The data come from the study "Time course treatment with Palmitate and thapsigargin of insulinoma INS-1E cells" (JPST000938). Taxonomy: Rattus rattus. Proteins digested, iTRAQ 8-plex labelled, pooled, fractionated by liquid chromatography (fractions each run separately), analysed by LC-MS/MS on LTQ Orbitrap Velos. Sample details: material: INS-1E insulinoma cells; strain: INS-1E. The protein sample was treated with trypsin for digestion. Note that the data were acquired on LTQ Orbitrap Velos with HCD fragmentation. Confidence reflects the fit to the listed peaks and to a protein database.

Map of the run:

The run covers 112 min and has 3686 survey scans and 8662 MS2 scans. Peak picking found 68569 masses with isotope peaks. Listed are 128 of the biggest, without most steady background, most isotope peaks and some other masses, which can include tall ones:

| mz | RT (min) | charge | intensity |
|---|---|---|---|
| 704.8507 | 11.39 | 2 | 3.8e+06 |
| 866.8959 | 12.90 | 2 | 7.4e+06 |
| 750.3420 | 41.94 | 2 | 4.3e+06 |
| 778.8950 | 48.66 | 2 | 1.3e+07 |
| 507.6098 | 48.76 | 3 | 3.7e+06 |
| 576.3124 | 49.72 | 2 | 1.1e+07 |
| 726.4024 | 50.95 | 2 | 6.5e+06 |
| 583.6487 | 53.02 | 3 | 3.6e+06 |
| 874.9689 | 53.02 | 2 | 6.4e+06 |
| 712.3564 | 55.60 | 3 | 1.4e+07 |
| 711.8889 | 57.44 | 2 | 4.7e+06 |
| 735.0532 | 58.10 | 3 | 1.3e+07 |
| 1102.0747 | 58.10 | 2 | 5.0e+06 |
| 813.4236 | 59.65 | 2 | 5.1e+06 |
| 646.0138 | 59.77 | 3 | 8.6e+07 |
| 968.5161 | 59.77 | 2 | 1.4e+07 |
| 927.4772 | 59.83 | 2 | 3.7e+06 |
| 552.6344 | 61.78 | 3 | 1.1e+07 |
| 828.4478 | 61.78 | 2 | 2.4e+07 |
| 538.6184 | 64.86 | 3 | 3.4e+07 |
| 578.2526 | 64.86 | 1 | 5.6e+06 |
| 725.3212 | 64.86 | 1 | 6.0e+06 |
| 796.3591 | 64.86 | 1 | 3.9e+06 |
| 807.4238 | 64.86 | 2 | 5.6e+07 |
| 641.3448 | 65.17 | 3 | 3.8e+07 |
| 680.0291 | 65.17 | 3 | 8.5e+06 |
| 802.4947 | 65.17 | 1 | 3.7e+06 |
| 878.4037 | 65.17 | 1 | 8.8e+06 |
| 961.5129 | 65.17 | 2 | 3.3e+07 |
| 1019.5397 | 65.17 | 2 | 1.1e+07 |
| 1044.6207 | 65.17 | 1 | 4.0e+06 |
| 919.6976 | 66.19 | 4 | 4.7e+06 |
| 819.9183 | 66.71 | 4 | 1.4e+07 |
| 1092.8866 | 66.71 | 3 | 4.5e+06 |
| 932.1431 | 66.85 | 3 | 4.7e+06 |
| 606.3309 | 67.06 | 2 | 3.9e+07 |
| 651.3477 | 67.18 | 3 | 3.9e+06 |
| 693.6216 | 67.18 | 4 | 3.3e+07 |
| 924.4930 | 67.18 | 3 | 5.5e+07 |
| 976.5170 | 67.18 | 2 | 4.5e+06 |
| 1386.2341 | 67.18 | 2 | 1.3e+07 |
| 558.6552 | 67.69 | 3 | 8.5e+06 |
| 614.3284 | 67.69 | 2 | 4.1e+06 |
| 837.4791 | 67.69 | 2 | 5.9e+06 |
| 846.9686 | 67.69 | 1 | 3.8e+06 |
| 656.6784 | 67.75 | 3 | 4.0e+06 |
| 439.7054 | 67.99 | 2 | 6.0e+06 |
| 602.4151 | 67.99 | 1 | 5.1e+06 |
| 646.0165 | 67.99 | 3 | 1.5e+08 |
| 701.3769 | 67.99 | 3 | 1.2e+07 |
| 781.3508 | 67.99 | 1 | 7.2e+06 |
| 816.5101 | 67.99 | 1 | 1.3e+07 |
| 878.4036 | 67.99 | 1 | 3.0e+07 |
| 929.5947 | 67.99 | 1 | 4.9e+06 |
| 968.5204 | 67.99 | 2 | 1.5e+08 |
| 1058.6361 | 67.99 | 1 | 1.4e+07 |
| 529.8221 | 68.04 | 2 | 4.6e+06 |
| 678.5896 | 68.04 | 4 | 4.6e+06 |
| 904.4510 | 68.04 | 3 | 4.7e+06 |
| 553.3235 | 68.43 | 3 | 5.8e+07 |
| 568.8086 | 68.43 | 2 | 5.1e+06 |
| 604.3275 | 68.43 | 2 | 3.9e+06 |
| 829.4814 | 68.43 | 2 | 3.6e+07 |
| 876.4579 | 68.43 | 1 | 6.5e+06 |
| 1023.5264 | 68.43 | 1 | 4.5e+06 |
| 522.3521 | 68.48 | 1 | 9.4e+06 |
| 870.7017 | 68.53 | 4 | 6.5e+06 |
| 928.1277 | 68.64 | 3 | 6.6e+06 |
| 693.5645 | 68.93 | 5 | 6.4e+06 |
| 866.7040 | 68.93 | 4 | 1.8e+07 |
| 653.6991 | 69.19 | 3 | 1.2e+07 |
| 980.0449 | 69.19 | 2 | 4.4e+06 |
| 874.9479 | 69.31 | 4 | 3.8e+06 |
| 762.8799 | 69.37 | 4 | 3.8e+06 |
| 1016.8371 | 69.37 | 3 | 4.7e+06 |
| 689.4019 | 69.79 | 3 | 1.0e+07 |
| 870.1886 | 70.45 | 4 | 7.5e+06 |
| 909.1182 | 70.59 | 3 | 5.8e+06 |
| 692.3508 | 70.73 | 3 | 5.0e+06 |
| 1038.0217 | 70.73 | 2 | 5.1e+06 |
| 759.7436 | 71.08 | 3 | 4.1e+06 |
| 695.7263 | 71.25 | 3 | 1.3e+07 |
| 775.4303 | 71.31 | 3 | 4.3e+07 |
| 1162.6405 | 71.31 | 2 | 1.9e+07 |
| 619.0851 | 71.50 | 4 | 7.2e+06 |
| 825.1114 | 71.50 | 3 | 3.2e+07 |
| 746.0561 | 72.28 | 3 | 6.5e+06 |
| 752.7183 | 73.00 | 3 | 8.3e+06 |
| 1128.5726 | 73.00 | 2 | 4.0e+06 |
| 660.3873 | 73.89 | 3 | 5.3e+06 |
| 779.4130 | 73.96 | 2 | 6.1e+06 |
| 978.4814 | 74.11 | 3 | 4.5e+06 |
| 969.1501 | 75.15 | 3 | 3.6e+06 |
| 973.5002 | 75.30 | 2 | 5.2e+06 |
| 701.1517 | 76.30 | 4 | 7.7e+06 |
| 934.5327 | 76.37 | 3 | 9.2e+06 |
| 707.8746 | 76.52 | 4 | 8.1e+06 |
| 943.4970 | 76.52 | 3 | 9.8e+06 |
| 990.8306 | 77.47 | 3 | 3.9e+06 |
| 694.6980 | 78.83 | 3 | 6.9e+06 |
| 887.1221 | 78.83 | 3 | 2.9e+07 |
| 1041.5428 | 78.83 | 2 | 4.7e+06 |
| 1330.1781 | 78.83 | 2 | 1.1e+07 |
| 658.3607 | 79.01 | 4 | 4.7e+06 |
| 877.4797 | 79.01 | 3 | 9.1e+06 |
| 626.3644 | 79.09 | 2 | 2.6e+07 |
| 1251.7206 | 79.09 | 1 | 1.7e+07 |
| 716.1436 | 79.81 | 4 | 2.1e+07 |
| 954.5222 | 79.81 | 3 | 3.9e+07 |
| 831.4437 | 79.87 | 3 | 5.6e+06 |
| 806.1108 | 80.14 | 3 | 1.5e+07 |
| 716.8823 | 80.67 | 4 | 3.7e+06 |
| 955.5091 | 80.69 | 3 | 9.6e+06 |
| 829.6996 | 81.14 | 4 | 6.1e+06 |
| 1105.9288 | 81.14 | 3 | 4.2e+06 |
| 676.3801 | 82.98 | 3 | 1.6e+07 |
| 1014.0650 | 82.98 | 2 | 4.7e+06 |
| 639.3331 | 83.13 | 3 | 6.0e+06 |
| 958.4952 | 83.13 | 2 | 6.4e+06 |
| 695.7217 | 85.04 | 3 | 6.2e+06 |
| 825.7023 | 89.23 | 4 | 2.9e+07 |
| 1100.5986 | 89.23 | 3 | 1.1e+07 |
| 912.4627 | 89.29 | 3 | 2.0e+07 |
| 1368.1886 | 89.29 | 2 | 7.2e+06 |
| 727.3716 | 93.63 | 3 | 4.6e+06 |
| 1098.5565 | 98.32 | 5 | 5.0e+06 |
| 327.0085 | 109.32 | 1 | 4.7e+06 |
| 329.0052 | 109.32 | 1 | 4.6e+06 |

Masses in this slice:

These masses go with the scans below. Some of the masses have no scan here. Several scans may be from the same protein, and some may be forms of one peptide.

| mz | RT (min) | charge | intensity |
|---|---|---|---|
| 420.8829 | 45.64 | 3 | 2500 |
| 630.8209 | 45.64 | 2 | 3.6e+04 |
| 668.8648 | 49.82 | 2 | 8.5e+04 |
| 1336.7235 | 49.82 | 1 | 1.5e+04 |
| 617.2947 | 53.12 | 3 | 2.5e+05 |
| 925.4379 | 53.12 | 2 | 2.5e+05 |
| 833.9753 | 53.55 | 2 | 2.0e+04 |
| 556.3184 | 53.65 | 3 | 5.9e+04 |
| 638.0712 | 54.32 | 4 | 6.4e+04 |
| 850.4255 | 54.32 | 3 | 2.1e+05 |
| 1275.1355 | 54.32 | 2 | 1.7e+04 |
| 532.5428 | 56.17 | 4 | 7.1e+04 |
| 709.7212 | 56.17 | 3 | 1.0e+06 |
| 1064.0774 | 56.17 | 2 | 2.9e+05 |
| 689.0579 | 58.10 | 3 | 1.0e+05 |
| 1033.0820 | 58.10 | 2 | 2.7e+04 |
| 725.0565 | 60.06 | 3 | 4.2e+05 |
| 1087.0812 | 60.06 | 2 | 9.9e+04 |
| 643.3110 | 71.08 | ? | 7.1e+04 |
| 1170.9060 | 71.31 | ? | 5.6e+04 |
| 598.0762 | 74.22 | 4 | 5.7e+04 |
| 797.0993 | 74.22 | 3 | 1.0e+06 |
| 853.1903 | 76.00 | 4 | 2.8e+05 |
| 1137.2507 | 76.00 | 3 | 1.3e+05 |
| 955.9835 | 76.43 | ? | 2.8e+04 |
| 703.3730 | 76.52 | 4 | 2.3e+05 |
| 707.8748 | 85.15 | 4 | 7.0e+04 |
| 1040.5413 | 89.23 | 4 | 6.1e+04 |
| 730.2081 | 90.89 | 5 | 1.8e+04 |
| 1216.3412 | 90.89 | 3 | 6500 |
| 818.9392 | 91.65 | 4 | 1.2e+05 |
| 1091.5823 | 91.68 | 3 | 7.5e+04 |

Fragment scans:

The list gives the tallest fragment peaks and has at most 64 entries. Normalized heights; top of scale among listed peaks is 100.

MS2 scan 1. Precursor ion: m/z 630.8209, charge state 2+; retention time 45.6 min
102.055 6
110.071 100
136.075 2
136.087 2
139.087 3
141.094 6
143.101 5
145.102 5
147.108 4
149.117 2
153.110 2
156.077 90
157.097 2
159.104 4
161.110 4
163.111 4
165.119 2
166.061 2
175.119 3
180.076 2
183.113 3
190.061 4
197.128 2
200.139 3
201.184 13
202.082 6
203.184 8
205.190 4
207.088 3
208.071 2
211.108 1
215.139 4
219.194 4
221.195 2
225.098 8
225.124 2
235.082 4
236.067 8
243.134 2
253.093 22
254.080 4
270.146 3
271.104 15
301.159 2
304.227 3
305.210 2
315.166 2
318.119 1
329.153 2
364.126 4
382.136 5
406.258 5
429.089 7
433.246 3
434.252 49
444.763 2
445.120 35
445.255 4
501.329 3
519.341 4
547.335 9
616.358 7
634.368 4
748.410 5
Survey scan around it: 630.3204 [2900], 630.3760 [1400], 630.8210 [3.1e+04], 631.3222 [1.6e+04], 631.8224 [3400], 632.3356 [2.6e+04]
Suggested sequence: [+304.2054]-ELSNLEDH
Confidence: 99%
Lower-ranked matches: none found
Source protein: ATPase family gene 2 protein homolog B (Afg2b, D4A2B7, Rattus norvegicus)
Peak identities: 110.071 Imm-H; 156.077 y1; 434.252 b1; 253.093 y2-H2O; 271.104 y2; 547.335 b2; 616.358 b3-H2O; 202.082 int SN; 102.055 Imm-E; 406.258 a1; 748.410 b4; 382.136 y3-H2O; 519.341 a2; 634.368 b3; 215.139 int LE-CO; 315.166 int LSN; 305.210 cleaved tag; 225.124 int LE-H2O; 243.134 int LE

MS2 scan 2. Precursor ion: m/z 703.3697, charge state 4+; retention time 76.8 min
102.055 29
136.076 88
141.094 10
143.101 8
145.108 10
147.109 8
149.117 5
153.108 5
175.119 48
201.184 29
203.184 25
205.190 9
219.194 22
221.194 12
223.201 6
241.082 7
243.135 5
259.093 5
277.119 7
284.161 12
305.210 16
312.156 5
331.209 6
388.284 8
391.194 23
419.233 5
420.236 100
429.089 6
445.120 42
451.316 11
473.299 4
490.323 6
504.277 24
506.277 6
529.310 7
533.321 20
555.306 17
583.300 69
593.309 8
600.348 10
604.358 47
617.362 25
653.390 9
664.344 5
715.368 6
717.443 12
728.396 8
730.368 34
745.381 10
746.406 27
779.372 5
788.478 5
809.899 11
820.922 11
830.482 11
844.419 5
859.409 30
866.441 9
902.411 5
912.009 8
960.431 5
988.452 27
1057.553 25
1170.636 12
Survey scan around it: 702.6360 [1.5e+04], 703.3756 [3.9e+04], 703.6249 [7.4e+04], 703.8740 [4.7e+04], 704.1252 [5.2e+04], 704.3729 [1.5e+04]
Suggested sequence: [+304.2054]-DYFEEYGK[+304.2054]ID[-18.0106]TIEIITDR
Confidence: 45%
Lower-ranked matches: [+304.2054]-DYFEEYGK[+304.2054]IDT[-18.0106]IEIITDR, probability 40%
Too few site-determining ions to place the modification firmly.
Source protein: Heterogeneous nuclear ribonucleoproteins A2/B1 (Hnrnpa2b1, A7VJC2, Rattus norvegicus)
Peak identities for the first candidate: 420.236 b1; 136.076 Imm-Y; 583.300 b2; 175.119 y1; 730.368 b3; 859.409 b4; 102.055 Imm-E; 988.452 b5; 746.406 y6; 617.362 y5; 1057.553 y9; 504.277 y4; 391.194 y3; 555.306 a2; 305.210 cleaved tag; 1170.636 y10; 830.482 y12 2+; 820.922 b8 2+; 653.390 int YGK[+304.2054]; 728.396 y6-H2O; 912.009 y13 2+; 241.082 int EE-H2O; 277.119 int FE; 490.323 int GK[+304.2054]; 259.093 int EE; 312.156 int ID[-18.0106]T; 243.135 int IE

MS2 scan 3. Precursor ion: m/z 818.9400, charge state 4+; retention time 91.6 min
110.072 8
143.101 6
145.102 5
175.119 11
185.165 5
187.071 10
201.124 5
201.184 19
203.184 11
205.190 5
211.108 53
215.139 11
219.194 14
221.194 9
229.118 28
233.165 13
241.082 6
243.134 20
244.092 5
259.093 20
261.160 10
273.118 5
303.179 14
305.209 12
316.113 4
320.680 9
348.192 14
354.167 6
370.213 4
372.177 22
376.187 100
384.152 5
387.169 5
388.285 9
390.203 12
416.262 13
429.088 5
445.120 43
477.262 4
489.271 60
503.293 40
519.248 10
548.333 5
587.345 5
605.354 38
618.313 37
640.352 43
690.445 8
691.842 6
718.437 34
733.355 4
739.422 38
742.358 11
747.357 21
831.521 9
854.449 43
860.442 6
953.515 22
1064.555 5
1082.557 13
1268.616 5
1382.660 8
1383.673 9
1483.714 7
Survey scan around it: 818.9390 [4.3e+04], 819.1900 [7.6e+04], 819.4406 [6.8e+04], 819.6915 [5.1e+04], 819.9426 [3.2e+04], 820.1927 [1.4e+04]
Suggested sequence: [+42.0106]-SVFLEELLGDK[+304.2054]LVTGGGEEVDVHSLGAR
Confidence: 99%
Lower-ranked matches: none found
Source protein: Nucleoredoxin (Nxn, A0A8I6A4C2, Rattus norvegicus)
Peak identities: 376.187 b3; 489.271 b4; 211.108 b2-H2O; 854.449 y8; 640.352 y6; 503.293 y5; 739.422 y7; 605.354 int GDK[+304.2054]; 618.313 b5; 718.437 int LGDK[+304.2054]; 229.118 b2; 372.177 int LEE; 953.515 y9; 747.357 b6; 243.134 int LE; 259.093 int EE; 303.179 y3; 348.192 a3; 1082.557 y10; 416.262 y4; 233.165 int FL-CO; 305.209 cleaved tag; 390.203 int FLE; 742.358 y15 2+; 215.139 int LE-CO; 175.119 y1; 261.160 int FL; 519.248 int FLEE; 187.071 int GE; 1383.673 y14 isotope; 320.680 y6 2+; 110.072 Imm-H; 1382.660 y14; 1483.714 y15; 354.167 int LEE-H2O; 691.842 y14 2+; 860.442 b7; 241.082 int EE-H2O; 244.092 int GGE; 201.124 a2; 548.333 int DK[+304.2054]; 1268.616 y12; 273.118 int TGGG; 370.213 y7 2+; 733.355 y15-H2O 2+; 316.113 int GEE; 477.262 y9 2+

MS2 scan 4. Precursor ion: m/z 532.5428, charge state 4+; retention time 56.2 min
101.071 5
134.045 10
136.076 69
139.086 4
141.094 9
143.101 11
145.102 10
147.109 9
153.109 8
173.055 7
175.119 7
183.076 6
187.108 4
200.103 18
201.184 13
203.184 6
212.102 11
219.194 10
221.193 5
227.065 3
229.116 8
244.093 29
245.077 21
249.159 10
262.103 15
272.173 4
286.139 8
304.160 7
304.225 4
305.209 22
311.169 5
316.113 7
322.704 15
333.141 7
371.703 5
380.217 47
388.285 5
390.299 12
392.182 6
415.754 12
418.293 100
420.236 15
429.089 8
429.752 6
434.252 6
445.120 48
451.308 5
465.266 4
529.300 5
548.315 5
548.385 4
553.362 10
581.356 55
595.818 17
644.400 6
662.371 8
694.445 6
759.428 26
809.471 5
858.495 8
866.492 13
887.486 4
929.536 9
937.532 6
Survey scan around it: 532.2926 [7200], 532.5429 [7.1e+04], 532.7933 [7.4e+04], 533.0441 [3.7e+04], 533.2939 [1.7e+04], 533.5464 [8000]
Suggested sequence: [+304.2054]-IYLDGAPNK[+304.2054]DVAQD
Confidence: 99%
Lower-ranked matches: none found
Source protein: Ubiquitin carboxyl-terminal hydrolase 47 (Usp47, A0A8I6A571, Rattus norvegicus)
Peak identities: 418.293 b1; 136.076 Imm-Y; 581.356 b2; 244.093 y2-H2O; 759.428 int PNK[+304.2054]D; 305.209 cleaved tag; 245.077 y2-NH3; 200.103 int AQ; 595.818 y8 2+; 262.103 y2; 866.492 b5; 390.299 a1; 212.102 int PN; 134.045 y1; 553.362 a2; 929.536 int PNK[+304.2054]DVA; 286.139 int LDG; 229.116 int LD; 858.495 int PNK[+304.2054]DV; 662.371 int NK[+304.2054]D; 173.055 int DG; 333.141 y3; 316.113 y3-NH3; 392.182 int YLD; 937.532 b6; 644.400 int PNK[+304.2054]; 694.445 b3; 101.071 Imm-Q; 809.471 b4

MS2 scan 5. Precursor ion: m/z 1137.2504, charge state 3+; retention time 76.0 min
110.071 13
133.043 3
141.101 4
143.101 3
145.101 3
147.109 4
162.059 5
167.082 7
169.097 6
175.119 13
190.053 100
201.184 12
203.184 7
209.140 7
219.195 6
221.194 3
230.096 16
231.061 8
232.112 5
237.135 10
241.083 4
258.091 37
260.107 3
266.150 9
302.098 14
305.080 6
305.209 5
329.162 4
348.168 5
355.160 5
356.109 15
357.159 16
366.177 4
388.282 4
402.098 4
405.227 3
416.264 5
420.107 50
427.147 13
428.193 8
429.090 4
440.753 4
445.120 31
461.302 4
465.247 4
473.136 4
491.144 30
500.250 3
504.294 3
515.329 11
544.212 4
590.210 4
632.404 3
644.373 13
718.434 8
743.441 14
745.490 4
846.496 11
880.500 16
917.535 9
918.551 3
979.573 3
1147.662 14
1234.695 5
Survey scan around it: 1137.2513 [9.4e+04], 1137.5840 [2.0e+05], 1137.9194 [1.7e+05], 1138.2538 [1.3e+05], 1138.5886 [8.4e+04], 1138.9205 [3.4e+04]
Suggested sequence: [+42.0106]-M[+15.9949]DDAVGDLK[+304.2054]QALPC[+57.0215]VAESPAVHVEVLQR
Confidence: 99%
Lower-ranked matches: none found
Source protein: Pachytene checkpoint protein 2 homolog (Trip13, Q5XHZ9, Rattus norvegicus)
Peak identities: 190.053 b1; 420.107 b3; 258.091 int PC[+57.0215]; 491.144 b4; 357.159 int PC[+57.0215]V; 880.500 y7; 230.096 int PC[+57.0215]-CO; 356.109 b3-CH4SO; 302.098 int DDA; 743.441 y6; 1147.662 y10; 110.071 Imm-H; 427.147 b4-CH4SO; 175.119 y1; 644.373 y5; 515.329 y4; 237.135 int VH; 718.434 int GDLK[+304.2054]; 231.061 int DD; 428.193 int PC[+57.0215]VA; 209.140 int VH-CO; 305.080 b2; 169.097 int PA; 1234.695 y11; 416.264 y3; 305.209 cleaved tag; 162.059 a1; 232.112 int C[+57.0215]V-CO; 348.168 int HVE-H2O; 402.098 b3-H2O; 440.753 y7 2+; 141.101 int PA-CO; 590.210 b5; 473.136 b4-H2O; 465.247 int VHVE; 745.490 int LK[+304.2054]QA; 241.083 b2-CH4SO; 366.177 int HVE; 504.294 int PAVHV; 260.107 int C[+57.0215]V; 405.227 int PAVH; 632.404 int K[+304.2054]QA; 133.043 Imm-C(cam); 979.573 y8

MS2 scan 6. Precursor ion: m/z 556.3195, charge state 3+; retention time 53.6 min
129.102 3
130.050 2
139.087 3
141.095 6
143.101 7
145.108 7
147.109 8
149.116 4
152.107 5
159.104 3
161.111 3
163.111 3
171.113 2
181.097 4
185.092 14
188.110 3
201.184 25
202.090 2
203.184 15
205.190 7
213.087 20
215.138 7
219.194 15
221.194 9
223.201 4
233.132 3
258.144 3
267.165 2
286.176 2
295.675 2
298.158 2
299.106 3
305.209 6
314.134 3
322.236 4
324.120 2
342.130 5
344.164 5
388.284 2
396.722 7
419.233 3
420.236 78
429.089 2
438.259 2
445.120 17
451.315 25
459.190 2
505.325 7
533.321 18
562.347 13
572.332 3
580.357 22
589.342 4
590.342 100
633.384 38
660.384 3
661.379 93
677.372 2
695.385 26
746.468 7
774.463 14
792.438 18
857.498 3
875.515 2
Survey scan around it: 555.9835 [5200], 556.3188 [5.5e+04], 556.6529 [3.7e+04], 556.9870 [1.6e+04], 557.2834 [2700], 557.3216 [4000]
Suggested sequence: [+304.2054]-DLGALTPDEK[+304.2054]
Confidence: 99%
Lower-ranked matches: none found
Source protein: RNA helicase (Dhx57, A0A0G2JZH9, Rattus norvegicus)
Peak identities: 590.342 b3; 661.379 b4; 420.236 b1; 633.384 a4; 695.385 y3; 451.315 y1; 580.357 y2; 213.087 int PD; 792.438 y4; 533.321 b2; 774.463 b5; 185.092 int PD-CO; 562.347 a3; 396.722 y4 2+; 505.325 a2; 746.468 a5; 215.138 int LT; 305.209 cleaved tag; 342.130 int PDE; 857.498 b6-H2O; 572.332 b3-H2O; 314.134 int TPD; 286.176 int ALT; 171.113 int LG; 875.515 b6; 677.372 y3-H2O; 324.120 int PDE-H2O

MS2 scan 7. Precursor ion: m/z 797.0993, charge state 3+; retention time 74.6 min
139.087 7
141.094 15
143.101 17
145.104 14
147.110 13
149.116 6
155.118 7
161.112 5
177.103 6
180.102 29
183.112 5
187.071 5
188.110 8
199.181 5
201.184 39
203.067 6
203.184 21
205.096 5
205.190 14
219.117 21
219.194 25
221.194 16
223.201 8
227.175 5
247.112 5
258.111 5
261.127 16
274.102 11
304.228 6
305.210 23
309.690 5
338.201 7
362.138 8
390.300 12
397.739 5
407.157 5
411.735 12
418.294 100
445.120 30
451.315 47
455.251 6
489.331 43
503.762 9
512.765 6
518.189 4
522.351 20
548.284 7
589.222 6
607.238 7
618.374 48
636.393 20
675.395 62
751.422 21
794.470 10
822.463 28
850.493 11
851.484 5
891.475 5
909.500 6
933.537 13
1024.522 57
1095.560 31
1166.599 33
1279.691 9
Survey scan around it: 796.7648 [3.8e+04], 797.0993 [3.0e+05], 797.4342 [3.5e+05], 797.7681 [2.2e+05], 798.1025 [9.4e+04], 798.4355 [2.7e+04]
Suggested sequence: [+304.2054]-IAEGFSDAALIM[+15.9949]VDNAK[+304.2054]
Confidence: 99%
Lower-ranked matches: none found
Source protein: ER membrane protein complex subunit 8 (Emc8, Q5FVL2, Rattus norvegicus)
Peak identities: 418.294 b1; 675.395 b4; 1024.522 b7; 618.374 b3; 451.315 y1; 489.331 b2; 1166.599 b9; 1095.560 b8; 822.463 b5; 305.210 cleaved tag; 219.117 int M[+15.9949]V-CO; 751.422 y4; 522.351 y2; 636.393 y3; 261.127 int IM[+15.9949]; 933.537 y6-CH4SO; 390.300 a1; 274.102 int SDA; 850.493 y5; 794.470 a5; 1279.691 b10; 362.138 int M[+15.9949]VD; 203.067 int SD; 177.103 int GF-CO; 909.500 b6; 199.181 int LI-CO; 258.111 int AEG; 851.484 y5 isotope; 187.071 int EG; 247.112 int M[+15.9949]V; 205.096 int GF; 891.475 b6-H2O; 227.175 int LI; 407.157 int GFSD

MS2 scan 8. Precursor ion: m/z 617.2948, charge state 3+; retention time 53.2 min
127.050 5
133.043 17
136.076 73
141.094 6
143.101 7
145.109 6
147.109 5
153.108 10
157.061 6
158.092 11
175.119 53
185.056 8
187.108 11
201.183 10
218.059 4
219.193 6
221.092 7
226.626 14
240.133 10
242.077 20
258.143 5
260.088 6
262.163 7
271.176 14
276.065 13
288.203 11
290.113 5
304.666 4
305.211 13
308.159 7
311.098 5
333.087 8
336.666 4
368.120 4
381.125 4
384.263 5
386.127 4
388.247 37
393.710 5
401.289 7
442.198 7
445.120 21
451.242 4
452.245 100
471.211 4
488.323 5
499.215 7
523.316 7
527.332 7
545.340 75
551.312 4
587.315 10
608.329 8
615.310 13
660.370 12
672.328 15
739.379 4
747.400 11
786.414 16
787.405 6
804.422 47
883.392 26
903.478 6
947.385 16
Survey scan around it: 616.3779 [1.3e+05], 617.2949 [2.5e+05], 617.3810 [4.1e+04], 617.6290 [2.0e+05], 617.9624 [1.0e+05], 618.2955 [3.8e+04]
Suggested sequence: [+304.2054]-M[+15.9949]YGC[+57.0215]DVGSDGSLLR
Confidence: 99%
Lower-ranked matches: none found
Source protein: Mature alpha chain of major histocompatibility complex class I antigen (RT1.A2(0), Q95567, Rattus norvegicus) (or a close relative)
Peak identities: 452.245 b1; 545.340 y5; 136.076 Imm-Y; 175.119 y1; 804.422 y8; 883.392 b5-CH4SO; 242.077 int GSD-H2O; 133.043 Imm-C(cam); 786.414 y8-H2O; 947.385 b5; 672.328 b3; 271.176 y2-NH3; 615.310 b2; 305.211 cleaved tag; 276.065 int C[+57.0215]D; 660.370 y6; 288.203 y2; 158.092 y1-NH3; 747.400 y7; 587.315 a2; 240.133 int GSL-H2O; 608.329 b3-CH4SO; 333.087 int GC[+57.0215]D; 221.092 int YG; 401.289 y3; 527.332 y5-H2O; 260.088 int GSD; 903.478 y9; 787.405 y8-NH3; 258.143 int GSL; 488.323 y4; 384.263 y3-NH3; 393.710 y8-H2O 2+; 551.312 b2-CH4SO; 381.125 int YGC[+57.0215]; 218.059 int GC[+57.0215]

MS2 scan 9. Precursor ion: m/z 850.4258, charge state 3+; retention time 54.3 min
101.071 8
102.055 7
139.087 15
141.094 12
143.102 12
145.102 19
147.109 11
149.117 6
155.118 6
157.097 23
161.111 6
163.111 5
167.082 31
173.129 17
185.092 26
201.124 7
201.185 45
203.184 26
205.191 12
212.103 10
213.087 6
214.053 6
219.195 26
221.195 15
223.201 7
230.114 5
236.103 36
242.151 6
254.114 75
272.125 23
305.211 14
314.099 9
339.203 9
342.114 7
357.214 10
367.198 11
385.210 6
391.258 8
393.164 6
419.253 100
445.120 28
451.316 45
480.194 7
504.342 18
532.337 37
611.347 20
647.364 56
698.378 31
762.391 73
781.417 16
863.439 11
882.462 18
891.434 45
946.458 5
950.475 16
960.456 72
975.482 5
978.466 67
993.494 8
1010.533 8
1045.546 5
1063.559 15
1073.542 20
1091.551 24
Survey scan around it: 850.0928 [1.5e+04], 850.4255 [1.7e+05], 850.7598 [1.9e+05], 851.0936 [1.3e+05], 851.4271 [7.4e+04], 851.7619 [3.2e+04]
Suggested sequence: [+304.2054]-NIDDESLPSSIQTM[+15.9949]SC[+57.0215]K[+304.2054]
Confidence: 99%
Lower-ranked matches: none found
Source protein: Transformation/transcription domain-associated protein (Trrap, A0ABK0M266, Rattus norvegicus)
Peak identities: 419.253 b1; 254.114 int PSS-H2O; 762.391 b4; 960.456 b6-H2O; 978.466 b6; 647.364 b3; 891.434 b5; 451.316 y1; 532.337 b2; 167.082 int PS-H2O; 698.378 y3; 185.092 int PS; 1091.551 b7; 157.097 int PS-CO; 272.125 int PSS; 611.347 y2; 1073.542 b7-H2O; 504.342 a2; 882.462 y5-CH4SO; 173.129 int SL-CO; 781.417 y4-CH4SO; 950.475 a6; 1063.559 a7; 305.211 cleaved tag; 863.439 a5; 212.103 int QT-H2O; 1010.533 y6-CH4SO; 391.258 a1; 101.071 Imm-Q; 201.124 int SL; 102.055 Imm-E; 242.151 int IQ; 385.210 int SLPS; 230.114 int QT; 946.458 y5

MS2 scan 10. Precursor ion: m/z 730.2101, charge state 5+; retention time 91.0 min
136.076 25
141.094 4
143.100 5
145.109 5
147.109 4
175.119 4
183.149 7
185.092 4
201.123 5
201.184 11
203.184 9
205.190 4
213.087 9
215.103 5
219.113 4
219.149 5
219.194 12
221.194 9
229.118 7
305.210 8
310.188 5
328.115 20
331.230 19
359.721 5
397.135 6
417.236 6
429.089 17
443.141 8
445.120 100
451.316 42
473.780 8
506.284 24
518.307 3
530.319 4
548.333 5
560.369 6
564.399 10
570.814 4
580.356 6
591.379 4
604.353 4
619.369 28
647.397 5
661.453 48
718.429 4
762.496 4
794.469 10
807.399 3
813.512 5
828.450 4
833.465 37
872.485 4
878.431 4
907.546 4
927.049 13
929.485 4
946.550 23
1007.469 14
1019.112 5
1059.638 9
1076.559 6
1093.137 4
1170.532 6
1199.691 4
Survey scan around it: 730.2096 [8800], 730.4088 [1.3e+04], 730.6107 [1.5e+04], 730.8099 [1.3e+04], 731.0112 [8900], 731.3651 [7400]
Suggested sequence: [+304.2054]-SNIVDLLFVK[+304.2054]DLAFVDPDDC[+57.0215]TPLK[+304.2054]
Confidence: 99%
Lower-ranked matches: none found
Source protein: Metal transporter CNNM2 (Cnnm2, Q5U2P1, Rattus norvegicus)
Peak identities: 661.453 y3; 451.316 y1; 833.465 b5; 619.369 b3; 506.284 b2; 946.550 b6; 328.115 int DPD; 331.230 y3 2+; 927.049 b11 2+; 564.399 y2; 794.469 int FVK[+304.2054]D; 1059.638 b7; 305.210 cleaved tag; 443.141 int DPDD; 647.397 int VK[+304.2054]D; 1019.112 b13 2+; 762.496 y4; 1199.691 b16 2+; 591.379 a3

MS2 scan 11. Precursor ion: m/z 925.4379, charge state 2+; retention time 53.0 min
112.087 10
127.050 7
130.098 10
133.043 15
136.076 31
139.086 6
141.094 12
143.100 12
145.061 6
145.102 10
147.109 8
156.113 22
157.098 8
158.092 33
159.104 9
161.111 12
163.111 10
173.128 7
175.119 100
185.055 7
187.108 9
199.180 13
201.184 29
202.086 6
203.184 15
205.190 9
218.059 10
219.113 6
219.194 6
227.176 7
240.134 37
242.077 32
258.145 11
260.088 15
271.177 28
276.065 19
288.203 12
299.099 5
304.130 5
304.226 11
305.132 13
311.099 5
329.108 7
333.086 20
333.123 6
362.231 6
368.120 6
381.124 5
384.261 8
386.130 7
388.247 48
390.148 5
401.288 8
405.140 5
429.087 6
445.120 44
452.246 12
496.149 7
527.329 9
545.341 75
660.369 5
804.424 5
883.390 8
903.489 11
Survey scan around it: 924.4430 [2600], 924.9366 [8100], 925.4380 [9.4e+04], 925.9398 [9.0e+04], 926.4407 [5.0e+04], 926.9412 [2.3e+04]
The same neutral mass as scan 8, in a different charge state and at about the same time. Shared peaks include scan 8's b1, y1, y2, y3, y5, y6, y8 and y9.
Suggested sequence: [+304.2054]-M[+15.9949]YGC[+57.0215]DVGSDGSLLR
Confidence: 99%
Lower-ranked matches: none found
Source protein: Mature alpha chain of major histocompatibility complex class I antigen (RT1.A2(0), Q95567, Rattus norvegicus) (or a close relative)
Peak identities: 175.119 y1; 545.341 y5; 240.134 int GSL-H2O; 158.092 y1-NH3; 242.077 int GSD-H2O; 136.076 Imm-Y; 271.177 y2-NH3; 333.086 int GC[+57.0215]D; 133.043 Imm-C(cam); 260.088 int GSD; 452.246 b1; 288.203 y2; 903.489 y9; 258.145 int GSL; 112.087 Imm-R-NH3; 527.329 y5-H2O; 401.288 y3; 883.390 b5-CH4SO; 384.261 y3-NH3; 496.149 int YGC[+57.0215]D; 660.369 y6; 381.124 int YGC[+57.0215]; 804.424 y8

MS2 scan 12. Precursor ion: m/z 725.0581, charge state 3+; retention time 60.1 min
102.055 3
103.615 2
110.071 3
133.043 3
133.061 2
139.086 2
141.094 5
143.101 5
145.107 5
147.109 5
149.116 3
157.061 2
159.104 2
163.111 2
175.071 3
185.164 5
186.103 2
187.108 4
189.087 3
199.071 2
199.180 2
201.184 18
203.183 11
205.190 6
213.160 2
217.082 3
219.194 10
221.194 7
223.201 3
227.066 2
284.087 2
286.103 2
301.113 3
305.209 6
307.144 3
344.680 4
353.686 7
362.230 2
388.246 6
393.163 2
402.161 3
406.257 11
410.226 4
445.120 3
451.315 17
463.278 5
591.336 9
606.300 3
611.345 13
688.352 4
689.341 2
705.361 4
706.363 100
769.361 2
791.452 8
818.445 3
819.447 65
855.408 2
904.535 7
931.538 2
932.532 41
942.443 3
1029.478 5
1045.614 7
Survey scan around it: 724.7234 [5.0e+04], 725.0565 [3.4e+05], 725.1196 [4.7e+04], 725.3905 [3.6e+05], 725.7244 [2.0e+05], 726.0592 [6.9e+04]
Suggested sequence: [+304.2054]-TGQDLLLVSSEDC[+57.0215]K[+304.2054]
Confidence: 99%
Lower-ranked matches: none found
Source protein: Protein FAM234A (Fam234a, Q5M7W6, Rattus norvegicus)
Peak identities: 706.363 b4; 819.447 b5; 932.532 b6; 451.315 y1; 611.345 y2; 406.257 b1; 591.336 b3; 791.452 a5; 1045.614 b7; 904.535 a6; 305.209 cleaved tag; 463.278 b2; 185.164 int LV-CO; 1029.478 y6; 187.108 int VS; 688.352 b4-H2O; 217.082 int SE; 133.043 Imm-C(cam); 189.087 int SE-CO; 301.113 int GQD; 942.443 y5; 102.055 Imm-E; 175.071 int SS; 157.061 int SS-H2O; 199.071 int SE-H2O; 689.341 b4-NH3; 855.408 y4; 213.160 int LV

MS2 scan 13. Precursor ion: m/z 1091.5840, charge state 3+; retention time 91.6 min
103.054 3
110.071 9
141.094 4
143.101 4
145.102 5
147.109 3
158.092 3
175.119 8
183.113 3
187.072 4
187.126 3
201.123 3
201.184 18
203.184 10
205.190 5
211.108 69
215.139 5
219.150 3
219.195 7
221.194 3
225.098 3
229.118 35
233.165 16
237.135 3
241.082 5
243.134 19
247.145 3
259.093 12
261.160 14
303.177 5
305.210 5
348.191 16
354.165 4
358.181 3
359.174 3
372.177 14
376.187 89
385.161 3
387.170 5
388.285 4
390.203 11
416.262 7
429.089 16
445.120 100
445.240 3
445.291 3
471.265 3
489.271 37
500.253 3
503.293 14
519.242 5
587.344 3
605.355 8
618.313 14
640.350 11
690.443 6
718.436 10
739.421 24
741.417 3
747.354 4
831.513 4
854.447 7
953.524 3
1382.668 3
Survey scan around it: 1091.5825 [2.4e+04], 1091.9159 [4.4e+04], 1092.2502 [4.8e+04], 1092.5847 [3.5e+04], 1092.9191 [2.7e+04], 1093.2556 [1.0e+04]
The same neutral mass as scan 3, at another charge and at about the same time. Recurring here: that scan's y3, y4, y5, y6, y7, y8, y9 and y14.
Suggested sequence: [+42.0106]-SVFLEELLGDK[+304.2054]LVTGGGEEVDVHSLGAR
Confidence: 99%
Lower-ranked matches: none found
Source protein: Nucleoredoxin (Nxn, A0A8I6A4C2, Rattus norvegicus)
Peak identities: 376.187 b3; 211.108 b2-H2O; 489.271 b4; 229.118 b2; 739.421 y7; 243.134 int LE; 233.165 int FL-CO; 348.191 a3; 261.160 int FL; 372.177 int LEE; 503.293 y5; 618.313 b5; 259.093 int EE; 640.350 y6; 390.203 int FLE; 718.436 int LGDK[+304.2054]; 110.071 Imm-H; 605.355 int GDK[+304.2054]; 175.119 y1; 854.447 y8; 416.262 y4; 519.242 int FLEE; 215.139 int LE-CO; 305.210 cleaved tag; 303.177 y3; 241.082 int EE-H2O; 747.354 b6; 354.165 int LEE-H2O; 187.072 int GE; 219.150 int VF-CO; 237.135 int VH; 158.092 y1-NH3; 225.098 int HS; 953.524 y9; 247.145 int VF; 201.123 a2; 471.265 b4-H2O; 1382.668 y14

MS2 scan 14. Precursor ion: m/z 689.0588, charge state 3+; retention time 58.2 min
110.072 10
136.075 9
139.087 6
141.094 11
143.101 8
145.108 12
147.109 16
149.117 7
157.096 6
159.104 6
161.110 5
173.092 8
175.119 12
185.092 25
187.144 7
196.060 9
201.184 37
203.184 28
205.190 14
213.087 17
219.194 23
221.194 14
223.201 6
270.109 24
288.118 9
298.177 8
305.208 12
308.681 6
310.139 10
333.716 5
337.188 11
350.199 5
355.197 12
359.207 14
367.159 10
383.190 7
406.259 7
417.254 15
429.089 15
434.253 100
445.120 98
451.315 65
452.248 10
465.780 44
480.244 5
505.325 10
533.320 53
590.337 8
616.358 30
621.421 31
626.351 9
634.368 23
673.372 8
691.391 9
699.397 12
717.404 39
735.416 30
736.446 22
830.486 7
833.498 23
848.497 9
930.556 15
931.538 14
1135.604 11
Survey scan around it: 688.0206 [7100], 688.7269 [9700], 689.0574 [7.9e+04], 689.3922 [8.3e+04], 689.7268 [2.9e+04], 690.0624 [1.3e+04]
Suggested sequence: [+304.2054]-EVTTLTADPPDGIK[+304.2054]
Confidence: 99%
Lower-ranked matches: none found
Source protein: Ubiquitin-conjugating enzyme E2 S (Ube2s, B5DFI8, Rattus norvegicus)
Peak identities: 434.253 b1; 451.315 y1; 533.320 b2; 465.780 y6 2+; 717.404 b4-H2O; 621.421 y3; 735.416 b4; 616.358 b3-H2O; 185.092 int DP-CO; 270.109 int PDG; 634.368 b3; 833.498 y5; 736.446 y4; 213.087 int DP; 930.556 y6; 417.254 y5 2+; 931.538 b6-H2O; 305.208 cleaved tag; 1135.604 b8; 367.159 int PPDG; 310.139 int DPP; 505.325 a2; 848.497 b5; 288.118 int TAD; 173.092 int TA; 830.486 b5-H2O; 406.259 a1; 383.190 int PDGI; 480.244 int PPDGI

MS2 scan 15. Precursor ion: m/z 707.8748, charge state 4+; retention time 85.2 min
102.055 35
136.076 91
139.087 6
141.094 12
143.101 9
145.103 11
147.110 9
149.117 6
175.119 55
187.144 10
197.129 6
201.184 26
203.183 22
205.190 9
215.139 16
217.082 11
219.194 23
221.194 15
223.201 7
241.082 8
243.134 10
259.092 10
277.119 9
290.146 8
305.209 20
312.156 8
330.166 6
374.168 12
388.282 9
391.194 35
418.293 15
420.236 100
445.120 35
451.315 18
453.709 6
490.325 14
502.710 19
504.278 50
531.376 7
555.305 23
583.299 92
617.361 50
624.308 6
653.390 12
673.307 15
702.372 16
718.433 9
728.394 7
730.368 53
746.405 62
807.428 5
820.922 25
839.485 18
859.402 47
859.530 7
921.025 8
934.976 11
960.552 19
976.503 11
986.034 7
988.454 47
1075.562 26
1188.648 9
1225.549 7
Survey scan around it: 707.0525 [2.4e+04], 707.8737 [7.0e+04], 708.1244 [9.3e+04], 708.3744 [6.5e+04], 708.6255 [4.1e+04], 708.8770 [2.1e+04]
Suggested sequence: [+304.2054]-DYFEEYGK[+304.2054]IDTIEIITDR
Confidence: 99%
Lower-ranked matches: none found
Source protein: Heterogeneous nuclear ribonucleoproteins A2/B1 (Hnrnpa2b1, A7VJC2, Rattus norvegicus)
Peak identities: 420.236 b1; 583.299 b2; 136.076 Imm-Y; 746.405 y6; 175.119 y1; 730.368 b3; 504.278 y4; 617.361 y5; 988.454 b5; 859.402 b4; 391.194 y3; 102.055 Imm-E; 1075.562 y9; 820.922 b8 2+; 555.305 a2; 305.209 cleaved tag; 839.485 y12 2+; 215.139 int TI; 702.372 a3; 490.325 int GK[+304.2054]; 374.168 y3-NH3; 653.390 int YGK[+304.2054]; 934.976 b10 2+; 217.082 int DT; 976.503 b11-H2O 2+; 259.092 int EE; 243.134 int IE; 187.144 int TI-CO; 277.119 int FE; 718.433 int GK[+304.2054]ID; 1188.648 y10; 241.082 int EE-H2O; 312.156 int IDT-H2O; 921.025 y13 2+; 290.146 y2; 728.394 y6-H2O; 330.166 int IDT; 197.129 int TI-H2O

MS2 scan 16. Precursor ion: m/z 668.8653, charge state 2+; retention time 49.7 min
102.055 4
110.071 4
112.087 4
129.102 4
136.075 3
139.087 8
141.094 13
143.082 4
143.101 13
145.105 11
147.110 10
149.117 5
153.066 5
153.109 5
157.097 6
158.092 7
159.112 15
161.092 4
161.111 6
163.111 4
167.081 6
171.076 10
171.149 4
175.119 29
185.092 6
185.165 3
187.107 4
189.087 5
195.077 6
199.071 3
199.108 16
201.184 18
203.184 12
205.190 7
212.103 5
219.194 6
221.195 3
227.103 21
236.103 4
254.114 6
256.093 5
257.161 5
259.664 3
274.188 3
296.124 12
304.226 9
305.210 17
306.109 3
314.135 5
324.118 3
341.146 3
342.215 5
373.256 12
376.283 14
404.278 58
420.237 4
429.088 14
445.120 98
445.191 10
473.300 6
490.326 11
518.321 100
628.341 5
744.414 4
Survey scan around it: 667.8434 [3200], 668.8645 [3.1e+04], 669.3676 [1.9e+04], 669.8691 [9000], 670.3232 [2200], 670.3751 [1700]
Suggested sequence: [+304.2054]-VNPESTTSVV
Confidence: 90%
Lower-ranked matches: none found
Source protein: Exocyst complex component 8 (Exoc8, O54924, Rattus norvegicus)
Peak identities: 518.321 b2; 404.278 b1; 305.210 cleaved tag; 376.283 a1; 296.124 int PES-H2O; 490.326 a2; 314.135 int PES; 102.055 Imm-E; 744.414 b4; 341.146 int NPE

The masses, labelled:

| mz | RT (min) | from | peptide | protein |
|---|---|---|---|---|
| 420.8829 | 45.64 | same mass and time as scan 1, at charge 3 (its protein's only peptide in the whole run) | [+304.2054]-ELSNLEDH | Afg2b (rests on one peptide) |
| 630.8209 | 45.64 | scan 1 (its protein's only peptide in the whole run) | [+304.2054]-ELSNLEDH | Afg2b (rests on one peptide) |
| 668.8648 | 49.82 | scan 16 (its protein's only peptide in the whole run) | [+304.2054]-VNPESTTSVV | Exoc8 (rests on one peptide) |
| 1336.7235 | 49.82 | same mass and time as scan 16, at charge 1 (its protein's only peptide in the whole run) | [+304.2054]-VNPESTTSVV | Exoc8 (rests on one peptide) |
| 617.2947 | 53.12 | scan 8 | [+304.2054]-M[+15.9949]YGC[+57.0215]DVGSDGSLLR | RT1.A2(0) (or a close relative) |
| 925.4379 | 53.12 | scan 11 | [+304.2054]-M[+15.9949]YGC[+57.0215]DVGSDGSLLR | RT1.A2(0) (or a close relative) |
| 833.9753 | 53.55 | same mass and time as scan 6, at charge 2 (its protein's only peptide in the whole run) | [+304.2054]-DLGALTPDEK[+304.2054] | Dhx57 (rests on one peptide) |
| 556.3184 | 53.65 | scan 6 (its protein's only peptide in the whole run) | [+304.2054]-DLGALTPDEK[+304.2054] | Dhx57 (rests on one peptide) |
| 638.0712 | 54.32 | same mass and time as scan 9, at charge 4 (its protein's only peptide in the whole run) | [+304.2054]-NIDDESLPSSIQTM[+15.9949]SC[+57.0215]K[+304.2054] | Trrap (rests on one peptide) |
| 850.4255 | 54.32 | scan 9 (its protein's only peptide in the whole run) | [+304.2054]-NIDDESLPSSIQTM[+15.9949]SC[+57.0215]K[+304.2054] | Trrap (rests on one peptide) |
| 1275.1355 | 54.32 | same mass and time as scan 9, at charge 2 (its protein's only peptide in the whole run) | [+304.2054]-NIDDESLPSSIQTM[+15.9949]SC[+57.0215]K[+304.2054] | Trrap (rests on one peptide) |
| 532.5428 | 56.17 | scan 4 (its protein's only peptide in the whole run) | [+304.2054]-IYLDGAPNK[+304.2054]DVAQD | Usp47 (rests on one peptide) |
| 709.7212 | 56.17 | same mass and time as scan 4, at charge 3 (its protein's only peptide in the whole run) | [+304.2054]-IYLDGAPNK[+304.2054]DVAQD | Usp47 (rests on one peptide) |
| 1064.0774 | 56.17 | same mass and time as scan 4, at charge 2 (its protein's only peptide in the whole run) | [+304.2054]-IYLDGAPNK[+304.2054]DVAQD | Usp47 (rests on one peptide) |
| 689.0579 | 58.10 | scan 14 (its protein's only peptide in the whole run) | [+304.2054]-EVTTLTADPPDGIK[+304.2054] | Ube2s (rests on one peptide) |
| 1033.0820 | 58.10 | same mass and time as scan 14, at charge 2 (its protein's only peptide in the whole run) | [+304.2054]-EVTTLTADPPDGIK[+304.2054] | Ube2s (rests on one peptide) |
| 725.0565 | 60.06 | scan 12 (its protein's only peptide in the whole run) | [+304.2054]-TGQDLLLVSSEDC[+57.0215]K[+304.2054] | Fam234a (rests on one peptide) |
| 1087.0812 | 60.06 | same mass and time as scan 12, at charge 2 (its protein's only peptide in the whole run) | [+304.2054]-TGQDLLLVSSEDC[+57.0215]K[+304.2054] | Fam234a (rests on one peptide) |
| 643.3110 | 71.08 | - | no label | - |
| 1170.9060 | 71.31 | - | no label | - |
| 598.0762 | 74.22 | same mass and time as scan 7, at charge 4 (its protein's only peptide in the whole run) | [+304.2054]-IAEGFSDAALIM[+15.9949]VDNAK[+304.2054] | Emc8 (rests on one peptide) |
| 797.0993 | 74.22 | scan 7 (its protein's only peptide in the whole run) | [+304.2054]-IAEGFSDAALIM[+15.9949]VDNAK[+304.2054] | Emc8 (rests on one peptide) |
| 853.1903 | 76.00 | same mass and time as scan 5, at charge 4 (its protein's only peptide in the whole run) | [+42.0106]-M[+15.9949]DDAVGDLK[+304.2054]QALPC[+57.0215]VAESPAVHVEVLQR | Trip13 (rests on one peptide) |
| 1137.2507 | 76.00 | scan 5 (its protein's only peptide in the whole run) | [+42.0106]-M[+15.9949]DDAVGDLK[+304.2054]QALPC[+57.0215]VAESPAVHVEVLQR | Trip13 (rests on one peptide) |
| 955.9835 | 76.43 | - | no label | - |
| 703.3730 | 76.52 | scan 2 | [+304.2054]-DYFEEYGK[+304.2054]ID[-18.0106]TIEIITDR (site uncertain) | Hnrnpa2b1 |
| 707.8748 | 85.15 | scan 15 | [+304.2054]-DYFEEYGK[+304.2054]IDTIEIITDR | Hnrnpa2b1 |
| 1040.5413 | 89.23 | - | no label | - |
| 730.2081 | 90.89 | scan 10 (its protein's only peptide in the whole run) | [+304.2054]-SNIVDLLFVK[+304.2054]DLAFVDPDDC[+57.0215]TPLK[+304.2054] | Cnnm2 (rests on one peptide) |
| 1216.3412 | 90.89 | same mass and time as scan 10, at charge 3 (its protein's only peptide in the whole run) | [+304.2054]-SNIVDLLFVK[+304.2054]DLAFVDPDDC[+57.0215]TPLK[+304.2054] | Cnnm2 (rests on one peptide) |
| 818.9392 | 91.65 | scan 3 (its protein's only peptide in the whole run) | [+42.0106]-SVFLEELLGDK[+304.2054]LVTGGGEEVDVHSLGAR | Nxn (rests on one peptide) |
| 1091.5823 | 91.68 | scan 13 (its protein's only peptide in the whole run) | [+42.0106]-SVFLEELLGDK[+304.2054]LVTGGGEEVDVHSLGAR | Nxn (rests on one peptide) |